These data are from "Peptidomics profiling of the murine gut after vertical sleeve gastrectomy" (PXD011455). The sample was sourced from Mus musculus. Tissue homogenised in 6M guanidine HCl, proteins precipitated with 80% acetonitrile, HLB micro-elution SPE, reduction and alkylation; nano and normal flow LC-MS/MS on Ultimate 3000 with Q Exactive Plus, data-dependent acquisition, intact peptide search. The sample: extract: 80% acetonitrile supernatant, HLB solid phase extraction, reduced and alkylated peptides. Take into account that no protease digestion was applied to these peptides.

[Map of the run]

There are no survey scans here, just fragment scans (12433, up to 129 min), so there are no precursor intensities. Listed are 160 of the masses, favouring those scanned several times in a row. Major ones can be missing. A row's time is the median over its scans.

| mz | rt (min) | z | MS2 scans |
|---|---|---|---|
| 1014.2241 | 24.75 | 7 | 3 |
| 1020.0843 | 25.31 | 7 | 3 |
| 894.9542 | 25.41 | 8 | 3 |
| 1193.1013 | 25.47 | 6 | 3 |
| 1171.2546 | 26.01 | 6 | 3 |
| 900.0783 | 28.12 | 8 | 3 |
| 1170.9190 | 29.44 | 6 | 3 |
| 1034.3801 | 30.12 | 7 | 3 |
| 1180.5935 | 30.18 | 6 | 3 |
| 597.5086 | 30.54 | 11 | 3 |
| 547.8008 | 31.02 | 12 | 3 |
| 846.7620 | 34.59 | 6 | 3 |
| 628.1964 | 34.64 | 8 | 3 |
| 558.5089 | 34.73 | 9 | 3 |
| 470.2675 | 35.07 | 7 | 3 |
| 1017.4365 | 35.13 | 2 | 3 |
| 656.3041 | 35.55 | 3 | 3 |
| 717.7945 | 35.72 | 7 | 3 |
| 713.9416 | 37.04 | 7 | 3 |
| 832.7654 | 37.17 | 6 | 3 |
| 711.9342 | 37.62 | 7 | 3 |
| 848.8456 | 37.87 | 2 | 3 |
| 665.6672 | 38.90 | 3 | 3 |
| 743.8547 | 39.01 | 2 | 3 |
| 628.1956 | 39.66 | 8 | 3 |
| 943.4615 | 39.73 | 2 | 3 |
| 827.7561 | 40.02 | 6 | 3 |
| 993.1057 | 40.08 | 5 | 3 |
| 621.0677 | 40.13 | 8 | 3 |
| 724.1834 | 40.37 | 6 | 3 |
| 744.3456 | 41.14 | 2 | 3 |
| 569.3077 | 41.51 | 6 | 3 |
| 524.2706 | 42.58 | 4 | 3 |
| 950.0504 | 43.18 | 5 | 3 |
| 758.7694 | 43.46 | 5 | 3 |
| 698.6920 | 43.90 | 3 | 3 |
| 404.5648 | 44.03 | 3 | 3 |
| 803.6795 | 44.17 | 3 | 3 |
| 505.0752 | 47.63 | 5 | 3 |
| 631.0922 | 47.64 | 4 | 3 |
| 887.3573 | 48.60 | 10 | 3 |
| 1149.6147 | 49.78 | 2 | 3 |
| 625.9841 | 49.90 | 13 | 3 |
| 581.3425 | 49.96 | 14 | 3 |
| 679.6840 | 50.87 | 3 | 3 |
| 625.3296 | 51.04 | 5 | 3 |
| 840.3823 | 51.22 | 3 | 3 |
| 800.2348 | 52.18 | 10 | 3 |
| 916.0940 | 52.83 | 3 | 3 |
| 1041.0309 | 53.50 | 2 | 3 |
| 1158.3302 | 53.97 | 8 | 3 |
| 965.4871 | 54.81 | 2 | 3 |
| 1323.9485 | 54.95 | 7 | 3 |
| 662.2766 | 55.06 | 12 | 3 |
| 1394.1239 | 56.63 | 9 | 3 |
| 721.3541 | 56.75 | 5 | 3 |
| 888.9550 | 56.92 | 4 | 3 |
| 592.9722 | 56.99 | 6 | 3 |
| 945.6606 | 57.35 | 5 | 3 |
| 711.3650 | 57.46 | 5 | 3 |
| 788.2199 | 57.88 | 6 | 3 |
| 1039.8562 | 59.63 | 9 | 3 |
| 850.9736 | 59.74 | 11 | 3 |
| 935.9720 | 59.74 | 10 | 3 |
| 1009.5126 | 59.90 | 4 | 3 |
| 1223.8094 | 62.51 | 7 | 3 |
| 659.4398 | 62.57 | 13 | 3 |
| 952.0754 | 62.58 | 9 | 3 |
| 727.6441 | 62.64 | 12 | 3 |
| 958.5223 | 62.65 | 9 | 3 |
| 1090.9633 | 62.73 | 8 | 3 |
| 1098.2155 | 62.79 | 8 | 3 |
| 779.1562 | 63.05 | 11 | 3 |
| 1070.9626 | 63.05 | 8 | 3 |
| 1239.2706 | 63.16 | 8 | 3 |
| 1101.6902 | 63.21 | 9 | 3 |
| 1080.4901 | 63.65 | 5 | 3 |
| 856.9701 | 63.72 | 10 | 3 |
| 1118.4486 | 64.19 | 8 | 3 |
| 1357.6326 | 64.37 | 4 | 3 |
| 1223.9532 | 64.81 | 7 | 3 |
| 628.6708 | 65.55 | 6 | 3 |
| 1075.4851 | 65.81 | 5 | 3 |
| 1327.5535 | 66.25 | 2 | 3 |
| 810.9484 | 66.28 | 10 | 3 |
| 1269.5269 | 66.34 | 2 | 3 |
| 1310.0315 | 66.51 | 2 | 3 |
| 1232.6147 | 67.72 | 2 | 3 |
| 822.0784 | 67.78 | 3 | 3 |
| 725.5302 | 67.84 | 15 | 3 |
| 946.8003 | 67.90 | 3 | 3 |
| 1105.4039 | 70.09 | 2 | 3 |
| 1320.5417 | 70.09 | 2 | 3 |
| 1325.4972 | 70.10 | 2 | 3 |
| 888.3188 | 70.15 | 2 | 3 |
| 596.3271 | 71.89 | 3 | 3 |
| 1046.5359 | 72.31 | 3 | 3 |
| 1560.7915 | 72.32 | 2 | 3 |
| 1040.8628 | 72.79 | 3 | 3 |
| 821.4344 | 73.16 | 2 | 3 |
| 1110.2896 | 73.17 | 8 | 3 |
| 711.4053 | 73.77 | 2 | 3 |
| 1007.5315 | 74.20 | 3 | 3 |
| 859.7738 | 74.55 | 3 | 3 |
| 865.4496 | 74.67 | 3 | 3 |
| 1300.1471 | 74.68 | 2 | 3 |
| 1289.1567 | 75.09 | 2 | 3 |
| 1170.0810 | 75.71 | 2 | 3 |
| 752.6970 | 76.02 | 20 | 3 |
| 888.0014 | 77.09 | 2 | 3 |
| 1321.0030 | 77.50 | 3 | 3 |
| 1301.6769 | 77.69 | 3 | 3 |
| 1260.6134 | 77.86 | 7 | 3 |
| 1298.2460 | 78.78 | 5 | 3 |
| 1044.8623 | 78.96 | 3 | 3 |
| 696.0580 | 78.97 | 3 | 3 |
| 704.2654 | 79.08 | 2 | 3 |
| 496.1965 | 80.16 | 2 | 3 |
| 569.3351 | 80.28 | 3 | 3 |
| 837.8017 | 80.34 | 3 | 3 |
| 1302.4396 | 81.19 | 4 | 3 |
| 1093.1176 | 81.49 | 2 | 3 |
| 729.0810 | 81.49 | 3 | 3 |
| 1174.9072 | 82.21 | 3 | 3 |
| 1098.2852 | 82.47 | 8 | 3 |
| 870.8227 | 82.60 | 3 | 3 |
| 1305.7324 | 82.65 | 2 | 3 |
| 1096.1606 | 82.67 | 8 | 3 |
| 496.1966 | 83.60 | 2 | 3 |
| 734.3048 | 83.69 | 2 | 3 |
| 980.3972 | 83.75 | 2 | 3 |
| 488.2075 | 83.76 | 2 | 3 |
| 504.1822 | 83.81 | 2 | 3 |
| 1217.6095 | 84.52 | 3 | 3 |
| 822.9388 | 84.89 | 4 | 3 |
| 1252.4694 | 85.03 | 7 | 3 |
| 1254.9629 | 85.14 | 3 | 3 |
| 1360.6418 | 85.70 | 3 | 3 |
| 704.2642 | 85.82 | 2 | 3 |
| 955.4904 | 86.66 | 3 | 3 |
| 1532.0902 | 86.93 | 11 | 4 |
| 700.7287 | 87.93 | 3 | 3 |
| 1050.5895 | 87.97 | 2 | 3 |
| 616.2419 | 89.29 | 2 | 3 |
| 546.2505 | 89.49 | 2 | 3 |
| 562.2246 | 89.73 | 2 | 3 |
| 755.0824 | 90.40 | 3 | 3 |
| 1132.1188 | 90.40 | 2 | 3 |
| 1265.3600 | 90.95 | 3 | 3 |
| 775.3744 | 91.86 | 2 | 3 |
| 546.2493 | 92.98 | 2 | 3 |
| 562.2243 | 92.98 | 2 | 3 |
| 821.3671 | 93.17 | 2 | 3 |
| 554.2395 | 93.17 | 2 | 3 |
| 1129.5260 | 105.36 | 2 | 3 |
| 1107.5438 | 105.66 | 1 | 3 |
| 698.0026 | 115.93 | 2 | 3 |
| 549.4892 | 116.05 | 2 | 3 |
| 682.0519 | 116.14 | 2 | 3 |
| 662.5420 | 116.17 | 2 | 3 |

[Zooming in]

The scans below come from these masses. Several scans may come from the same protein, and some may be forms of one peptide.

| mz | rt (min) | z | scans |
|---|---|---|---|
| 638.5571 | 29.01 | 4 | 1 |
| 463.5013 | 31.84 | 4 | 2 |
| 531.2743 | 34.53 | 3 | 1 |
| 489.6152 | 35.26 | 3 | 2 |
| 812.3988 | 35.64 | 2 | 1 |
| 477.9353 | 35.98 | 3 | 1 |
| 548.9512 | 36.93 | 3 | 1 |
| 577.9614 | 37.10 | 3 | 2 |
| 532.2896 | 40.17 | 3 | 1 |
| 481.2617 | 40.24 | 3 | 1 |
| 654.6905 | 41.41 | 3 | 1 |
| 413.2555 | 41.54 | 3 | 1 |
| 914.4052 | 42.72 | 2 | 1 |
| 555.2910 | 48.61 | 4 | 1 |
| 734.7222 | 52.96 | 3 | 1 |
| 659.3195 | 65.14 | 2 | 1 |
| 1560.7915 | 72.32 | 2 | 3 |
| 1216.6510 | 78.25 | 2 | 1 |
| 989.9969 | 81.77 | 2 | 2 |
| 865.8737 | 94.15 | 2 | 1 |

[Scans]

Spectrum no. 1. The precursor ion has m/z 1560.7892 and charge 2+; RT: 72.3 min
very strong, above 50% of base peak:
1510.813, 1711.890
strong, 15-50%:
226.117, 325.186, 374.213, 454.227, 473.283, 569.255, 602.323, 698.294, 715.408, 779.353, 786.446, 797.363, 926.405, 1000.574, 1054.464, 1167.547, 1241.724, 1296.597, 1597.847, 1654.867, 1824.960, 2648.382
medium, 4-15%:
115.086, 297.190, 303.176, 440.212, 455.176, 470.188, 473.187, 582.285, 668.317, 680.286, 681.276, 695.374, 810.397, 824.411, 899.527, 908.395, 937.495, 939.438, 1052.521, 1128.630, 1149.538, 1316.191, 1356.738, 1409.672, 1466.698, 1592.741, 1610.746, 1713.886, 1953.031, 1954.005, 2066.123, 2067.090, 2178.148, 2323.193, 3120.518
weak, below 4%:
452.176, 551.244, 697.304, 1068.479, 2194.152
Assignment: no reliable match

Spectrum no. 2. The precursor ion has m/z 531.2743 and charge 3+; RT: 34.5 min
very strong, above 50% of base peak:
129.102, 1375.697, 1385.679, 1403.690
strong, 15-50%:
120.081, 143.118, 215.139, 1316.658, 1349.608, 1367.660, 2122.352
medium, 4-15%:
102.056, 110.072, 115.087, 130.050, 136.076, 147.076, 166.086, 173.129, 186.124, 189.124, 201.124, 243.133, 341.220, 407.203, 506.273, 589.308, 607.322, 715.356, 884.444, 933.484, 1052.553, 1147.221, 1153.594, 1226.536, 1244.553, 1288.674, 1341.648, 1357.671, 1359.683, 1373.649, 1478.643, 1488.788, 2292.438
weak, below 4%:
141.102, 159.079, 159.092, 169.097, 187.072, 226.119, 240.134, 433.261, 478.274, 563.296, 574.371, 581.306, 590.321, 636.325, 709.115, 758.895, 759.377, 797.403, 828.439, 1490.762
Assignment: RSYVTTSTRTYSLG
ID confidence: 99%
Fragment matches:
189.124  y2
797.403  y7
884.444  y8
407.203  b3
506.273  b4
607.322  b5
1052.553  b9
1153.594  b10
1316.658  b11
1403.690  b12
758.895  b13^2+
589.308  b5-H2O
1385.679  b12-H2O
478.274  a4
1375.697  a12
136.076  immonium Y

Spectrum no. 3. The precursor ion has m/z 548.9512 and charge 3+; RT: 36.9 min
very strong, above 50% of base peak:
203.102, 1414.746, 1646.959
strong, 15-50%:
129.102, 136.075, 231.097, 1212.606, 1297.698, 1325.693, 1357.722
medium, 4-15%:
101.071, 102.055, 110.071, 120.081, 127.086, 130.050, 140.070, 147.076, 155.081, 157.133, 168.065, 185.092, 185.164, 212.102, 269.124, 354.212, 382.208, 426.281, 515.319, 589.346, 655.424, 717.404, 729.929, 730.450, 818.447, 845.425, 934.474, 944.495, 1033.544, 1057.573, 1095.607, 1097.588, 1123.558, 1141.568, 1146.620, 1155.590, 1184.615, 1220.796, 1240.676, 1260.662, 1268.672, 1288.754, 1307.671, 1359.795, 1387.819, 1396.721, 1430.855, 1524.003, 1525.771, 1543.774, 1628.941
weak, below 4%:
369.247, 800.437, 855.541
Assignment: TEGPNLVTRC(cam)KDALA
ID confidence: 99%
Fragment matches:
934.474  y8
1033.544  y9
1146.620  y10
1260.662  y11
1357.722  y12
1414.746  y13
1543.774  y14
231.097  b2
1396.721  y13-H2O
1525.771  y14-H2O
203.102  a2
269.124  int(GPN)
382.208  int(GPNL)
102.055  immonium E
Likely interfering peptide: RGVLYQTVSRKVALG, 3+, precursor 549.66. Ions: b4 426.281, b5 589.346, b6 717.404, y7 730.450, b7 818.447, b12 1387.819

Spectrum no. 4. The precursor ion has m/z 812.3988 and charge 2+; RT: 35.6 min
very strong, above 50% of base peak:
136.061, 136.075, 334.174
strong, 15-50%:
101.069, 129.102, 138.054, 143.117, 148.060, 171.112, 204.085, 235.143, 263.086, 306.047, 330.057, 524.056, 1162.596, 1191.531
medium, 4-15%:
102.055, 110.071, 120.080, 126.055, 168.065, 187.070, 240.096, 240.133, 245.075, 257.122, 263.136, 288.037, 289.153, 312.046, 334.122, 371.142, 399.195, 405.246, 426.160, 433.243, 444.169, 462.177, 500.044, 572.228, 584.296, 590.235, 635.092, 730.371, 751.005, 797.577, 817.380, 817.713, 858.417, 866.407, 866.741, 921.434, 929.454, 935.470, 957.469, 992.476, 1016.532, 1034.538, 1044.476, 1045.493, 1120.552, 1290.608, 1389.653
Assignment: GIYVSEKGTVQQADE
ID confidence: 99%
Fragment matches:
148.060  y1
263.086  y2
334.122  y3
462.177  y4
590.235  y5
1191.531  y11
1290.608  y12
171.112  b2
334.174  b3
433.243  b4
935.470  b9
1034.538  b10
1162.596  b11
245.075  y2-H2O
444.169  y4-H2O
572.228  y5-H2O
957.469  y9-H2O
1016.532  b10-H2O
143.117  a2
405.246  a4
187.070  int(AD)
235.143  int(YV-CO)
257.122  int(QQ)
263.136  int(YV)
101.069  immonium Q
102.055  immonium E
136.075  immonium Y

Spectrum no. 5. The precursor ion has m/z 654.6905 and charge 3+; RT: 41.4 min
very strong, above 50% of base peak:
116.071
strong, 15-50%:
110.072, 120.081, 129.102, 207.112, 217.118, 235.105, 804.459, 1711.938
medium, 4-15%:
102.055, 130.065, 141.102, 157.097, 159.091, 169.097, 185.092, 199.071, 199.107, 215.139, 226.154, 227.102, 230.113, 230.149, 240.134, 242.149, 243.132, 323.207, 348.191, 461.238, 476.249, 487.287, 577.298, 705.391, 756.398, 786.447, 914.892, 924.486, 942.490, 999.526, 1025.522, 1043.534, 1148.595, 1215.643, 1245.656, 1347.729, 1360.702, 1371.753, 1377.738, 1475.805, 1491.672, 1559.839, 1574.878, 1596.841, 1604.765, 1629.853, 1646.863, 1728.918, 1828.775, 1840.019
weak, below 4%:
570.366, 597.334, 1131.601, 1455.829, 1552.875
Assignment: SFLQTKVPETTQKASVTP
ID confidence: 99%
Fragment matches:
116.071  y1
217.118  y2
235.105  b2
348.191  b3
476.249  b4
577.298  b5
705.391  b6
804.459  b7
1131.601  b10
1360.702  b12
1559.839  b14
1646.863  b15
199.107  y2-H2O
1043.534  y10-H2O
1596.841  y15-H2O
786.447  b7-H2O
1629.853  b15-NH3
1728.918  b16-NH3
207.112  a2
227.102  int(PE)
230.113  int(QT)
230.149  int(TK)
242.149  int(LQ)
102.055  immonium E
120.081  immonium F

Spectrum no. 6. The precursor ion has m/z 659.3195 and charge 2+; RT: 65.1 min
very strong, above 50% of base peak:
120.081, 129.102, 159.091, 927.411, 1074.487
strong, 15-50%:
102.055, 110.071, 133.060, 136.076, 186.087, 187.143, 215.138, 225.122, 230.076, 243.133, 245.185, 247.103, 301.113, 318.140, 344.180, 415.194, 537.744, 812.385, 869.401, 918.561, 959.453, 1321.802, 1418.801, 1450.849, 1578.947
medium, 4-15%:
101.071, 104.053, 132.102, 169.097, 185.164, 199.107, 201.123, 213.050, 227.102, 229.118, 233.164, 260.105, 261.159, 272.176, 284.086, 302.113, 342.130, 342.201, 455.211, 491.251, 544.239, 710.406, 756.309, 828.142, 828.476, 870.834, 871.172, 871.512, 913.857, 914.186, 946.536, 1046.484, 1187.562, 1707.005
Assignment: IDWIEETIANN
ID confidence: 90%
Fragment matches:
133.060  y1
247.103  y2
318.140  y3
229.118  b2
415.194  b3
230.076  y2-NH3
301.113  y3-NH3
869.401  b7-H2O
201.123  a2
344.180  int(ETI)
544.239  int(DWIE)
102.055  immonium E
159.091  immonium W

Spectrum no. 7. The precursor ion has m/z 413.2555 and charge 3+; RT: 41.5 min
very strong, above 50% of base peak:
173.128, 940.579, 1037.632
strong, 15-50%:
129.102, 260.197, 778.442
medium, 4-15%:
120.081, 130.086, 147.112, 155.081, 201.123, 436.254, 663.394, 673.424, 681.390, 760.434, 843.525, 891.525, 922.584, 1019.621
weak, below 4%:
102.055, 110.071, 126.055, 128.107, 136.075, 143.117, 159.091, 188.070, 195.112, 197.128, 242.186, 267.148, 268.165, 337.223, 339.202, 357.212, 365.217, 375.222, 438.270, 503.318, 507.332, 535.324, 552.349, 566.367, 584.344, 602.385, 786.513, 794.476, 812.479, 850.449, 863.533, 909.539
Assignment: SLPPGLAVKDLK
ID confidence: 99%
Fragment matches:
147.112  y1
260.197  y2
375.222  y3
503.318  y4
602.385  y5
673.424  y6
786.513  y7
843.525  y8
940.579  y9
1037.632  y10
201.123  b2
863.533  b9
129.102  y1-H2O
130.086  y1-NH3
242.186  y2-H2O
357.212  y3-H2O
1019.621  y10-H2O
173.128  a2
155.081  int(PG)
195.112  int(PP)
268.165  int(PGL)
339.202  int(PGLA)
365.217  int(LPPG)
436.254  int(PPGLA)
438.270  int(PGLAV)
535.324  int(PPGLAV)
566.367  int(PGLAVK)

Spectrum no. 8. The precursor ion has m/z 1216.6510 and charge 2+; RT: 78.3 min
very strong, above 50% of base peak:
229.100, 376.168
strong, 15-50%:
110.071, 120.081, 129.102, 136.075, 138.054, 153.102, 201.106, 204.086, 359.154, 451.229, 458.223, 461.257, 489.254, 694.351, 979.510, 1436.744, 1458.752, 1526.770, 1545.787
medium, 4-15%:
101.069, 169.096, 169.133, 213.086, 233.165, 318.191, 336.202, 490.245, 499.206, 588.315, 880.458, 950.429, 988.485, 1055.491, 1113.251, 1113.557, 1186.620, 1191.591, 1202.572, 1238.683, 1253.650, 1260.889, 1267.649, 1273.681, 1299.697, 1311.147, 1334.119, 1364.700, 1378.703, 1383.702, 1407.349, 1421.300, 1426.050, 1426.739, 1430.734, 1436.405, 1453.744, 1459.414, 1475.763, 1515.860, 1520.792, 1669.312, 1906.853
Assignment: unknown

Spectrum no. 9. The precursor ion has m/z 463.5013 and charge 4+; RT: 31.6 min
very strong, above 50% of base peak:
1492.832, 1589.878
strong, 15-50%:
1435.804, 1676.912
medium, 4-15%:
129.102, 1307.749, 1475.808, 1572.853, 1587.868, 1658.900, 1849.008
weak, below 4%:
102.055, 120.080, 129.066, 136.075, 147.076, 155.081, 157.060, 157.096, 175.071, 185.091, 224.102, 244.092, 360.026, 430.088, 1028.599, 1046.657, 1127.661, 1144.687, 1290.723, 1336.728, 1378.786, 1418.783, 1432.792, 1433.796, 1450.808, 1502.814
Assignment: SSSPGGAYVTRSSAVRLR
ID confidence: 90%
Fragment matches:
1144.687  y10
1307.749  y11
1378.786  y12
1435.804  y13
1492.832  y14
1589.878  y15
1676.912  y16
175.071  b2
1028.599  y9-NH3
1127.661  y10-NH3
1290.723  y11-NH3
1418.783  y13-NH3
1475.808  y14-NH3
1572.853  y15-NH3
1658.900  y16-H2O
157.060  b2-H2O
244.092  b3-H2O
147.076  a2
129.066  int(GA)
155.081  int(PG)
157.096  int(SP-CO)
185.091  int(SP)
136.075  immonium Y

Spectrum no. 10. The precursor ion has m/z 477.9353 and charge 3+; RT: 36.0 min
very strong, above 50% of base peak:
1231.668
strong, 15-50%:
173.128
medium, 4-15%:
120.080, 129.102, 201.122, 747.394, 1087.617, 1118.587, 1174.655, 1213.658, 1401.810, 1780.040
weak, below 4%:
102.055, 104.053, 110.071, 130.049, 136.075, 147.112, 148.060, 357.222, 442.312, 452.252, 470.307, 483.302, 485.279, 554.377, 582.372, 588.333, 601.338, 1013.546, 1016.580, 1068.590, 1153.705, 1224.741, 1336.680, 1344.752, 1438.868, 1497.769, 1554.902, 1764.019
Assignment: SLGSALRPSTSRSL
ID confidence: 99%
Fragment matches:
747.394  y7
452.252  y8^2+
1016.580  y9
1087.617  y10
1174.655  y11
1231.668  y12
1344.752  y13
201.122  b2
1213.658  b12
357.222  y3-H2O
173.128  a2

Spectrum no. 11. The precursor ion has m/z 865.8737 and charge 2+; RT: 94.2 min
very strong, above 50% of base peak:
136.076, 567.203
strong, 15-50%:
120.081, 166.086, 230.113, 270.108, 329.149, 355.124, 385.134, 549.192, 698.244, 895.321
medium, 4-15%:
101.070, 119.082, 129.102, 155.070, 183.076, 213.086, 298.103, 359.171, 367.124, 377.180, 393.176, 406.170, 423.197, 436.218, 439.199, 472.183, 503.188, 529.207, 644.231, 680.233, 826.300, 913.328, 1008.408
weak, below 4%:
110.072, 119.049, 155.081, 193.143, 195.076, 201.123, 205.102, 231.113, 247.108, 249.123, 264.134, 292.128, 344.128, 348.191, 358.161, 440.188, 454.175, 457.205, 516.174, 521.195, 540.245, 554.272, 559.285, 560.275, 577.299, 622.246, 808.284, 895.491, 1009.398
Assignment: (pyro)-QADGPDMQSLFTQYF
ID confidence: 99%
Fragment matches:
166.086  y1
329.149  y2
457.205  y3
183.076  b2
298.103  b3
355.124  b4
567.203  b6
698.244  b7
826.300  b8
913.328  b9
439.199  y3-H2O
540.245  y4-H2O
549.192  b6-H2O
680.233  b7-H2O
808.284  b8-H2O
895.321  b9-H2O
1008.408  b10-H2O
1009.398  b10-NH3
155.081  a2
270.108  a3
201.123  int(SL)
213.086  int(PD)
230.113  int(TQ)
231.113  int(FT-H2O)
249.123  int(FT)
264.134  int(QY-CO)
292.128  int(QY)
344.128  int(PDM)
348.191  int(SLF)
359.171  int(FTQ-H2O)
377.180  int(FTQ)
385.134  int(DGPD)
393.176  int(TQY)
472.183  int(PDMQ)
101.070  immonium Q
120.081  immonium F
136.076  immonium Y

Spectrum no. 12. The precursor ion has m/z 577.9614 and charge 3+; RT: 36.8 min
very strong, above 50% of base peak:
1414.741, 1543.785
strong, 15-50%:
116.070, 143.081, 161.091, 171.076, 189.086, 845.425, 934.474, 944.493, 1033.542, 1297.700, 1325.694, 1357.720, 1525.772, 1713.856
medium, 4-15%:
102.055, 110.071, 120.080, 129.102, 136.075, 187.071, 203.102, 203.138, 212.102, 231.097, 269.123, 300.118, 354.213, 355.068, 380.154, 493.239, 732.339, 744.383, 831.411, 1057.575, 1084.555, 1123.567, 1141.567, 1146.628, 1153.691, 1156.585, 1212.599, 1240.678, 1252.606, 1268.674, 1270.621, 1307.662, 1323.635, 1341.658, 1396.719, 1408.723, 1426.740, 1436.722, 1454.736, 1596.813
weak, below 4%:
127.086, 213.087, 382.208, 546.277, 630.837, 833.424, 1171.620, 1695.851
Against scan 3, this peptide measures about 87.03 Da heavier. Recurring here: that scan's y8, y9, y10, y12, y13 and y14.
Assignment: STEGPNLVTRC(cam)KDALA
ID confidence: 99%
Fragment matches:
203.138  y2
833.424  y7
934.474  y8
1033.542  y9
1146.628  y10
630.837  y11^2+
1357.720  y12
1414.741  y13
1543.785  y14
189.086  b2
1396.719  y13-H2O
1525.772  y14-H2O
171.076  b2-H2O
300.118  b3-H2O
161.091  a2
187.071  int(EG)
203.102  int(TE-CO)
212.102  int(PN)
213.087  int(TE-H2O)
231.097  int(TE)
269.123  int(GPN)
382.208  int(GPNL)
546.277  int(TRC(cam)K)
102.055  immonium E

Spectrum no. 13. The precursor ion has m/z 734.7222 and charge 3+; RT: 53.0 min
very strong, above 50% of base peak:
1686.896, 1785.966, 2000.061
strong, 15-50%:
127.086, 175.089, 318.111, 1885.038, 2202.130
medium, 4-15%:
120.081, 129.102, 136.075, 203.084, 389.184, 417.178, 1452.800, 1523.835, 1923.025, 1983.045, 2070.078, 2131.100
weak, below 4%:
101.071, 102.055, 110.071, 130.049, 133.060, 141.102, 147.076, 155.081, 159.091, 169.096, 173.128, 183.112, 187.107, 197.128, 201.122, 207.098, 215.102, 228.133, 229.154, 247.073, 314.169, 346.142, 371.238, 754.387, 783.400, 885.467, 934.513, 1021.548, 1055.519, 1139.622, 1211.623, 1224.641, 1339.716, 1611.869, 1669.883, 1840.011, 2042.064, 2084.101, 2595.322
Assignment: AMDVVYALKRQGRTLYGFGG
ID confidence: 99%
Fragment matches:
133.060  y2
1055.519  y10
1211.623  y11
1339.716  y12
1452.800  y13
1523.835  y14
1686.896  y15
1785.966  y16
1885.038  y17
2000.061  y18
2131.100  y19
203.084  b2
318.111  b3
417.178  b4
1923.025  b17
2070.078  b18
1669.883  y15-NH3
934.513  y17-NH3^2+
1983.045  y18-NH3
175.089  a2
389.184  a4
2202.130  precursor
187.107  int(DV-CO)
215.102  int(DV)
247.073  int(MD)
314.169  int(DVV)
346.142  int(MDV)
371.238  int(RTL)
101.071  immonium Q
120.081  immonium F
136.075  immonium Y

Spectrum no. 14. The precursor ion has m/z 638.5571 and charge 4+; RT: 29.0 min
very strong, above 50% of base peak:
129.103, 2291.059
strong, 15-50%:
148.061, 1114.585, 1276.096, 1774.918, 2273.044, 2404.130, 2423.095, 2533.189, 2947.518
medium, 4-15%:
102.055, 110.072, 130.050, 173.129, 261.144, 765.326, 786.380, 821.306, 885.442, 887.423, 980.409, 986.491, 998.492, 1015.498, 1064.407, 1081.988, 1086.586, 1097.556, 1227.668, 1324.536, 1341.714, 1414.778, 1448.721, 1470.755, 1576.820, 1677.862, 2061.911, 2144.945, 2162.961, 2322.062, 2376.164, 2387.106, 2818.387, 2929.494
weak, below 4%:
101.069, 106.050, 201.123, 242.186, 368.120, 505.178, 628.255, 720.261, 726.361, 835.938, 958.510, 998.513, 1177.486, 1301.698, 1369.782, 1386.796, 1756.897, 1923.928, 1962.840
Assignment: KTVETRDGQVINETSQHHDDLE
ID confidence: 99%
Fragment matches:
148.061  y1
261.144  y2
628.255  y5
765.326  y6
980.409  y8
1324.536  y11
2322.062  y20
2423.095  y21
1114.585  b10
1227.668  b11
1341.714  b12
1470.755  b13
1923.928  b17
2291.059  b20
2404.130  b21
130.050  y1-H2O
998.492  b9-NH3
1097.556  b10-NH3
885.442  b16-NH3^2+
2273.044  b20-H2O
2387.106  b21-NH3
1086.586  a10
2376.164  a21
1276.096  precursor^2+
173.129  int(TV-CO)
201.123  int(TV)
368.120  int(HDD)
505.178  int(HHDD)
102.055  immonium E
110.072  immonium H

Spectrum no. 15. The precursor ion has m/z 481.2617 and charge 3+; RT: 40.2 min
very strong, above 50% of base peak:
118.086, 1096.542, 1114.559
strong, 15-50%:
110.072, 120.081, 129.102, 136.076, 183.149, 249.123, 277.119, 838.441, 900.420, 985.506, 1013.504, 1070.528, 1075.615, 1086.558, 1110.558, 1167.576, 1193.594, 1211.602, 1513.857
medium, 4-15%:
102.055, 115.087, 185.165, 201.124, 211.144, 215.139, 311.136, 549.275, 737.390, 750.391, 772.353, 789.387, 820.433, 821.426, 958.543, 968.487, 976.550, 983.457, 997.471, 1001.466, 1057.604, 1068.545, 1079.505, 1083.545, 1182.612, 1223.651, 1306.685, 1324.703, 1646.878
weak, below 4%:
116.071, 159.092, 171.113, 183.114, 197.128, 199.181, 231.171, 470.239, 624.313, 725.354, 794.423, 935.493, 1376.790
Assignment: FEKTHEQLTPLV
ID confidence: 99%
Fragment matches:
118.086  y1
231.171  y2
277.119  b2
772.353  b6
900.420  b7
1013.504  b8
1114.559  b9
1211.602  b10
1324.703  b11
1096.542  b9-H2O
549.275  b9-NH3^2+
1193.594  b10-H2O
1306.685  b11-H2O
249.123  a2
985.506  a8
1086.558  a9
183.149  int(PL-CO)
197.128  int(LT-H2O)
211.144  int(PL)
215.139  int(LT)
102.055  immonium E
110.072  immonium H
120.081  immonium F

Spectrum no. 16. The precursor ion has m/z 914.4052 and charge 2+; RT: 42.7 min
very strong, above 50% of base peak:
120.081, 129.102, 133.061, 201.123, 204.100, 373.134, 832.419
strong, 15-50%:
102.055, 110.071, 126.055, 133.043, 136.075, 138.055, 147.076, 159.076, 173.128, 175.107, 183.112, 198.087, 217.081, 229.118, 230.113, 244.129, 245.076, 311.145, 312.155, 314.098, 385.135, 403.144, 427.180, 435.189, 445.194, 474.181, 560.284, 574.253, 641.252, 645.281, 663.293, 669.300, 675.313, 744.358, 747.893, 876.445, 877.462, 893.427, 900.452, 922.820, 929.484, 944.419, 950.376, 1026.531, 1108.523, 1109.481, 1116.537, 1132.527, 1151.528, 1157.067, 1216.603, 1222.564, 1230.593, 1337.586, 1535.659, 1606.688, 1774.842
Assignment: EVTDFAKTC(cam)VADESAAN
ID confidence: 99%
Fragment matches:
133.061  y1
204.100  y2
229.118  b2
445.194  b4
663.293  b6
1151.528  b10
1222.564  b11
1337.586  b12
669.300  b12^2+
474.181  y5-NH3
312.155  b3-H2O
427.180  b4-H2O
574.253  b5-H2O
645.281  b6-H2O
1535.659  b14-H2O
1606.688  b15-H2O
102.055  a1
201.123  a2
230.113  int(SAA)
403.144  int(ADES)
120.081  immonium F
133.043  immonium C(cam)

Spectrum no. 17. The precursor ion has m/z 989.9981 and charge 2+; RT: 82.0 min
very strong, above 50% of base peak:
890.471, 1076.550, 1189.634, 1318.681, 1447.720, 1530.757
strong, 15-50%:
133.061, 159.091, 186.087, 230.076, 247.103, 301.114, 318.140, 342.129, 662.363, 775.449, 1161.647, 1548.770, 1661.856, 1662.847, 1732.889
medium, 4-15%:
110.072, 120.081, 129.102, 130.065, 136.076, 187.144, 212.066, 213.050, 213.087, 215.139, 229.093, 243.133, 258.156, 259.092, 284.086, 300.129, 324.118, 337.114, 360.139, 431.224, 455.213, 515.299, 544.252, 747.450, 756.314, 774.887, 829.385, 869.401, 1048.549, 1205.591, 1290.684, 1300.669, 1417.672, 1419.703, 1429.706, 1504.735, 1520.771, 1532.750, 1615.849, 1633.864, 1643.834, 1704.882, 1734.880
Compared with scan 6, the neutral mass is about 661.36 Da heavier. Shared peaks include that scan's y1, y2 and y3. Shifted by that mass: scan 6's b2 to 890.471 (b8 here), b3 to 1076.550 (b9 here).
Assignment: TRVSAFIDWIEETIANN
ID confidence: 99%
Fragment matches:
133.061  y1
247.103  y2
318.140  y3
431.224  y4
258.156  b2
662.363  b6
775.449  b7
890.471  b8
1076.550  b9
1189.634  b10
1318.681  b11
1447.720  b12
1548.770  b13
774.887  b13^2+
1661.856  b14
1732.889  b15
229.093  y2-H2O
230.076  y2-NH3
300.129  y3-H2O
301.114  y3-NH3
1300.669  b11-H2O
1429.706  b12-H2O
1530.757  b13-H2O
1643.834  b14-H2O
747.450  a7
1048.549  a9
1161.647  a10
1290.684  a11
1520.771  a13
1633.864  a14
1704.882  a15
186.087  int(AN)
187.144  int(TI-CO)
215.139  int(TI)
243.133  int(IE)
259.092  int(EE)
342.129  int(EET-H2O)
360.139  int(EET)
120.081  immonium F
159.091  immonium W
1662.847  b14 isotope

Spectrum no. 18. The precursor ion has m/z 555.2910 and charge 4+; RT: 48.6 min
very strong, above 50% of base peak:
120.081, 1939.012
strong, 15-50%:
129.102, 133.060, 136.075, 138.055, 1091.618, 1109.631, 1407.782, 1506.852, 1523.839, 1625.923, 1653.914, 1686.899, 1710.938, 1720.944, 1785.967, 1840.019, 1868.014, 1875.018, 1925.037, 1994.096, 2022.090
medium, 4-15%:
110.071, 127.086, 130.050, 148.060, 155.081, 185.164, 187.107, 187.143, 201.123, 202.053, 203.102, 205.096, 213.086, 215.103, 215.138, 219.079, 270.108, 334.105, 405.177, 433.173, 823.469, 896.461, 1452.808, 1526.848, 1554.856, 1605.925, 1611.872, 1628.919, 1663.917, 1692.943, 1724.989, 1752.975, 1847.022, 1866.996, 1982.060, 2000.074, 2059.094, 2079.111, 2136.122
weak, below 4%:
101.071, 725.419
Compared with scan 13, the neutral mass is about 15.99 Da heavier. Recurring here: that scan's y2, y13, y14, y15, y16 and y18. Moved by the same mass: scan 13's b2 to 219.079, b3 to 334.105, b4 to 433.173, b17 to 1939.012.
Assignment: AM(ox)DVVYALKRQGRTLYGFGG
ID confidence: 90%
Fragment matches:
133.060  y2
1452.808  y13
1523.839  y14
1686.899  y15
1785.967  y16
2000.074  y18
219.079  b2
334.105  b3
433.173  b4
1939.012  b17
1868.014  y17-NH3
1982.060  y18-H2O
155.081  b2-CH4SO
270.108  b3-CH4SO
1875.018  b17-CH4SO
2022.090  b18-CH4SO
2079.111  b19-CH4SO
405.177  a4
101.071  immonium Q
120.081  immonium F
136.075  immonium Y

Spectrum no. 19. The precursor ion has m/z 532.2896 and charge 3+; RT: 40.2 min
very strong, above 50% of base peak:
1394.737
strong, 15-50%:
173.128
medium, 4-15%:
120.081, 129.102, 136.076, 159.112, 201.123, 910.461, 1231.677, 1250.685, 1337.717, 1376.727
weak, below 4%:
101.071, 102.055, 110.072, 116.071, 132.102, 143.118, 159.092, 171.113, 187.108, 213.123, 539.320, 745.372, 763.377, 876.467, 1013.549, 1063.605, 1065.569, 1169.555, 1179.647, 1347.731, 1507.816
Compared with scan 10, this peptide measures about 163.06 Da heavier. The peaks in common include scan 10's b2. Shifted by that mass: that scan's y7 to 910.461 (y8 here), y9 to 1179.647 (y10 here), y10 to 1250.685 (y11 here), y11 to 1337.717 (y12 here), y12 to 1394.737 (y13 here).
Assignment: SLGSALRPSTSRSLY
ID confidence: 90%
Fragment matches:
910.461  y8
1179.647  y10
1250.685  y11
1337.717  y12
1394.737  y13
1507.816  y14
201.123  b2
1376.727  y13-H2O
173.128  a2
143.118  int(LG-CO)
171.113  int(LG)
136.076  immonium Y

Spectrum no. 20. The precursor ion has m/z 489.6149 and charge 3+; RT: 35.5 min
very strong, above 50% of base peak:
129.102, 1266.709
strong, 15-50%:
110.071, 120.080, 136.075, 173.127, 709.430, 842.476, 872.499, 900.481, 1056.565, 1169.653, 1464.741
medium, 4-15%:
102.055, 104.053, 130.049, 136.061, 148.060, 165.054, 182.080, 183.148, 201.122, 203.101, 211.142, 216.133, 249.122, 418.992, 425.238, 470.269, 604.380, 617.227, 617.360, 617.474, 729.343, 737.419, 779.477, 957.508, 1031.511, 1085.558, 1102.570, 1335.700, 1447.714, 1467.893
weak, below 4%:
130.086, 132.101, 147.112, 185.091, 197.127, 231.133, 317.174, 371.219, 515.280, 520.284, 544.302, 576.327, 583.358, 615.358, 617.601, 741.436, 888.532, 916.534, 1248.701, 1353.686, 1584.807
Assignment: SLPLVDTHSKRTL
ID confidence: 99%
Fragment matches:
132.101  y1
604.380  y5
741.436  y6
371.219  y6^2+
842.476  y7
957.508  y8
1056.565  y9
1169.653  y10
1266.709  y11
201.122  b2
520.284  y9-NH3^2+
576.327  y10-H2O^2+
1248.701  y11-H2O
173.127  a2
425.238  int(PLVD)
110.071  immonium H

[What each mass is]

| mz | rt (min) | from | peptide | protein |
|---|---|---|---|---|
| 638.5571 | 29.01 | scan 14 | KTVETRDGQVINETSQHHDDLE | Vim |
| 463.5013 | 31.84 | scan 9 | SSSPGGAYVTRSSAVRLR | Vim |
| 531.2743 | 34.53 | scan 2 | RSYVTTSTRTYSLG | Vim |
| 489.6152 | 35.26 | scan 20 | SLPLVDTHSKRTL | Vim |
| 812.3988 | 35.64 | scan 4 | GIYVSEKGTVQQADE | Rpl9 |
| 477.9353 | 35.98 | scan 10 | SLGSALRPSTSRSL | Vim |
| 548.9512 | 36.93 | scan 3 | TEGPNLVTRC(cam)KDALA | Alb |
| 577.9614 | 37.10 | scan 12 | STEGPNLVTRC(cam)KDALA | Alb |
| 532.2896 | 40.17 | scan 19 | SLGSALRPSTSRSLY | Vim |
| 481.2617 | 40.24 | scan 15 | FEKTHEQLTPLV | Apoa2 |
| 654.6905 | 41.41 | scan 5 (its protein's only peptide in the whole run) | SFLQTKVPETTQKASVTP | Ak3 (rests on one peptide) |
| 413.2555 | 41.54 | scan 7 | SLPPGLAVKDLK | Rpl38 |
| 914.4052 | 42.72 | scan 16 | EVTDFAKTC(cam)VADESAAN | Alb |
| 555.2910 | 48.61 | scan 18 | AM(ox)DVVYALKRQGRTLYGFGG | H4c1 |
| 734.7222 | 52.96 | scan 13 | AMDVVYALKRQGRTLYGFGG | H4c1 |
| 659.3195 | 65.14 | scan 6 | IDWIEETIANN | Cela3b |
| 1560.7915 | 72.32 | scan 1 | unknown | - |
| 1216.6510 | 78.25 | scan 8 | unknown | - |
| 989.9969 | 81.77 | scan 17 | TRVSAFIDWIEETIANN | Cela3b |
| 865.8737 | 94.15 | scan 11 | (pyro)-QADGPDMQSLFTQYF | Apoa2 |

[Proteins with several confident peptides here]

- Scans 2, 9, 10, 14, 19 and 20: 6 peptides of Vimentin (Vim, P20152). These scans cover residues 28-71, 430-442 and 445-466 of its 466 residues.
- Scans 3, 12 and 16: 3 peptides of Albumin (Alb, P07724). These scans cover residues 69-85 and 593-608 of its 608 residues.
- Scans 6 and 17: 2 peptides of Chymotrypsin-like elastase family member 3B (Cela3b, Q9CQ52). These scans cover residues 253-269 of its 269 residues.
- Scans 11 and 15: 2 peptides of Apolipoprotein A-II (Apoa2, P09813). These scans cover residues 24-38 and 65-76 of its 102 residues.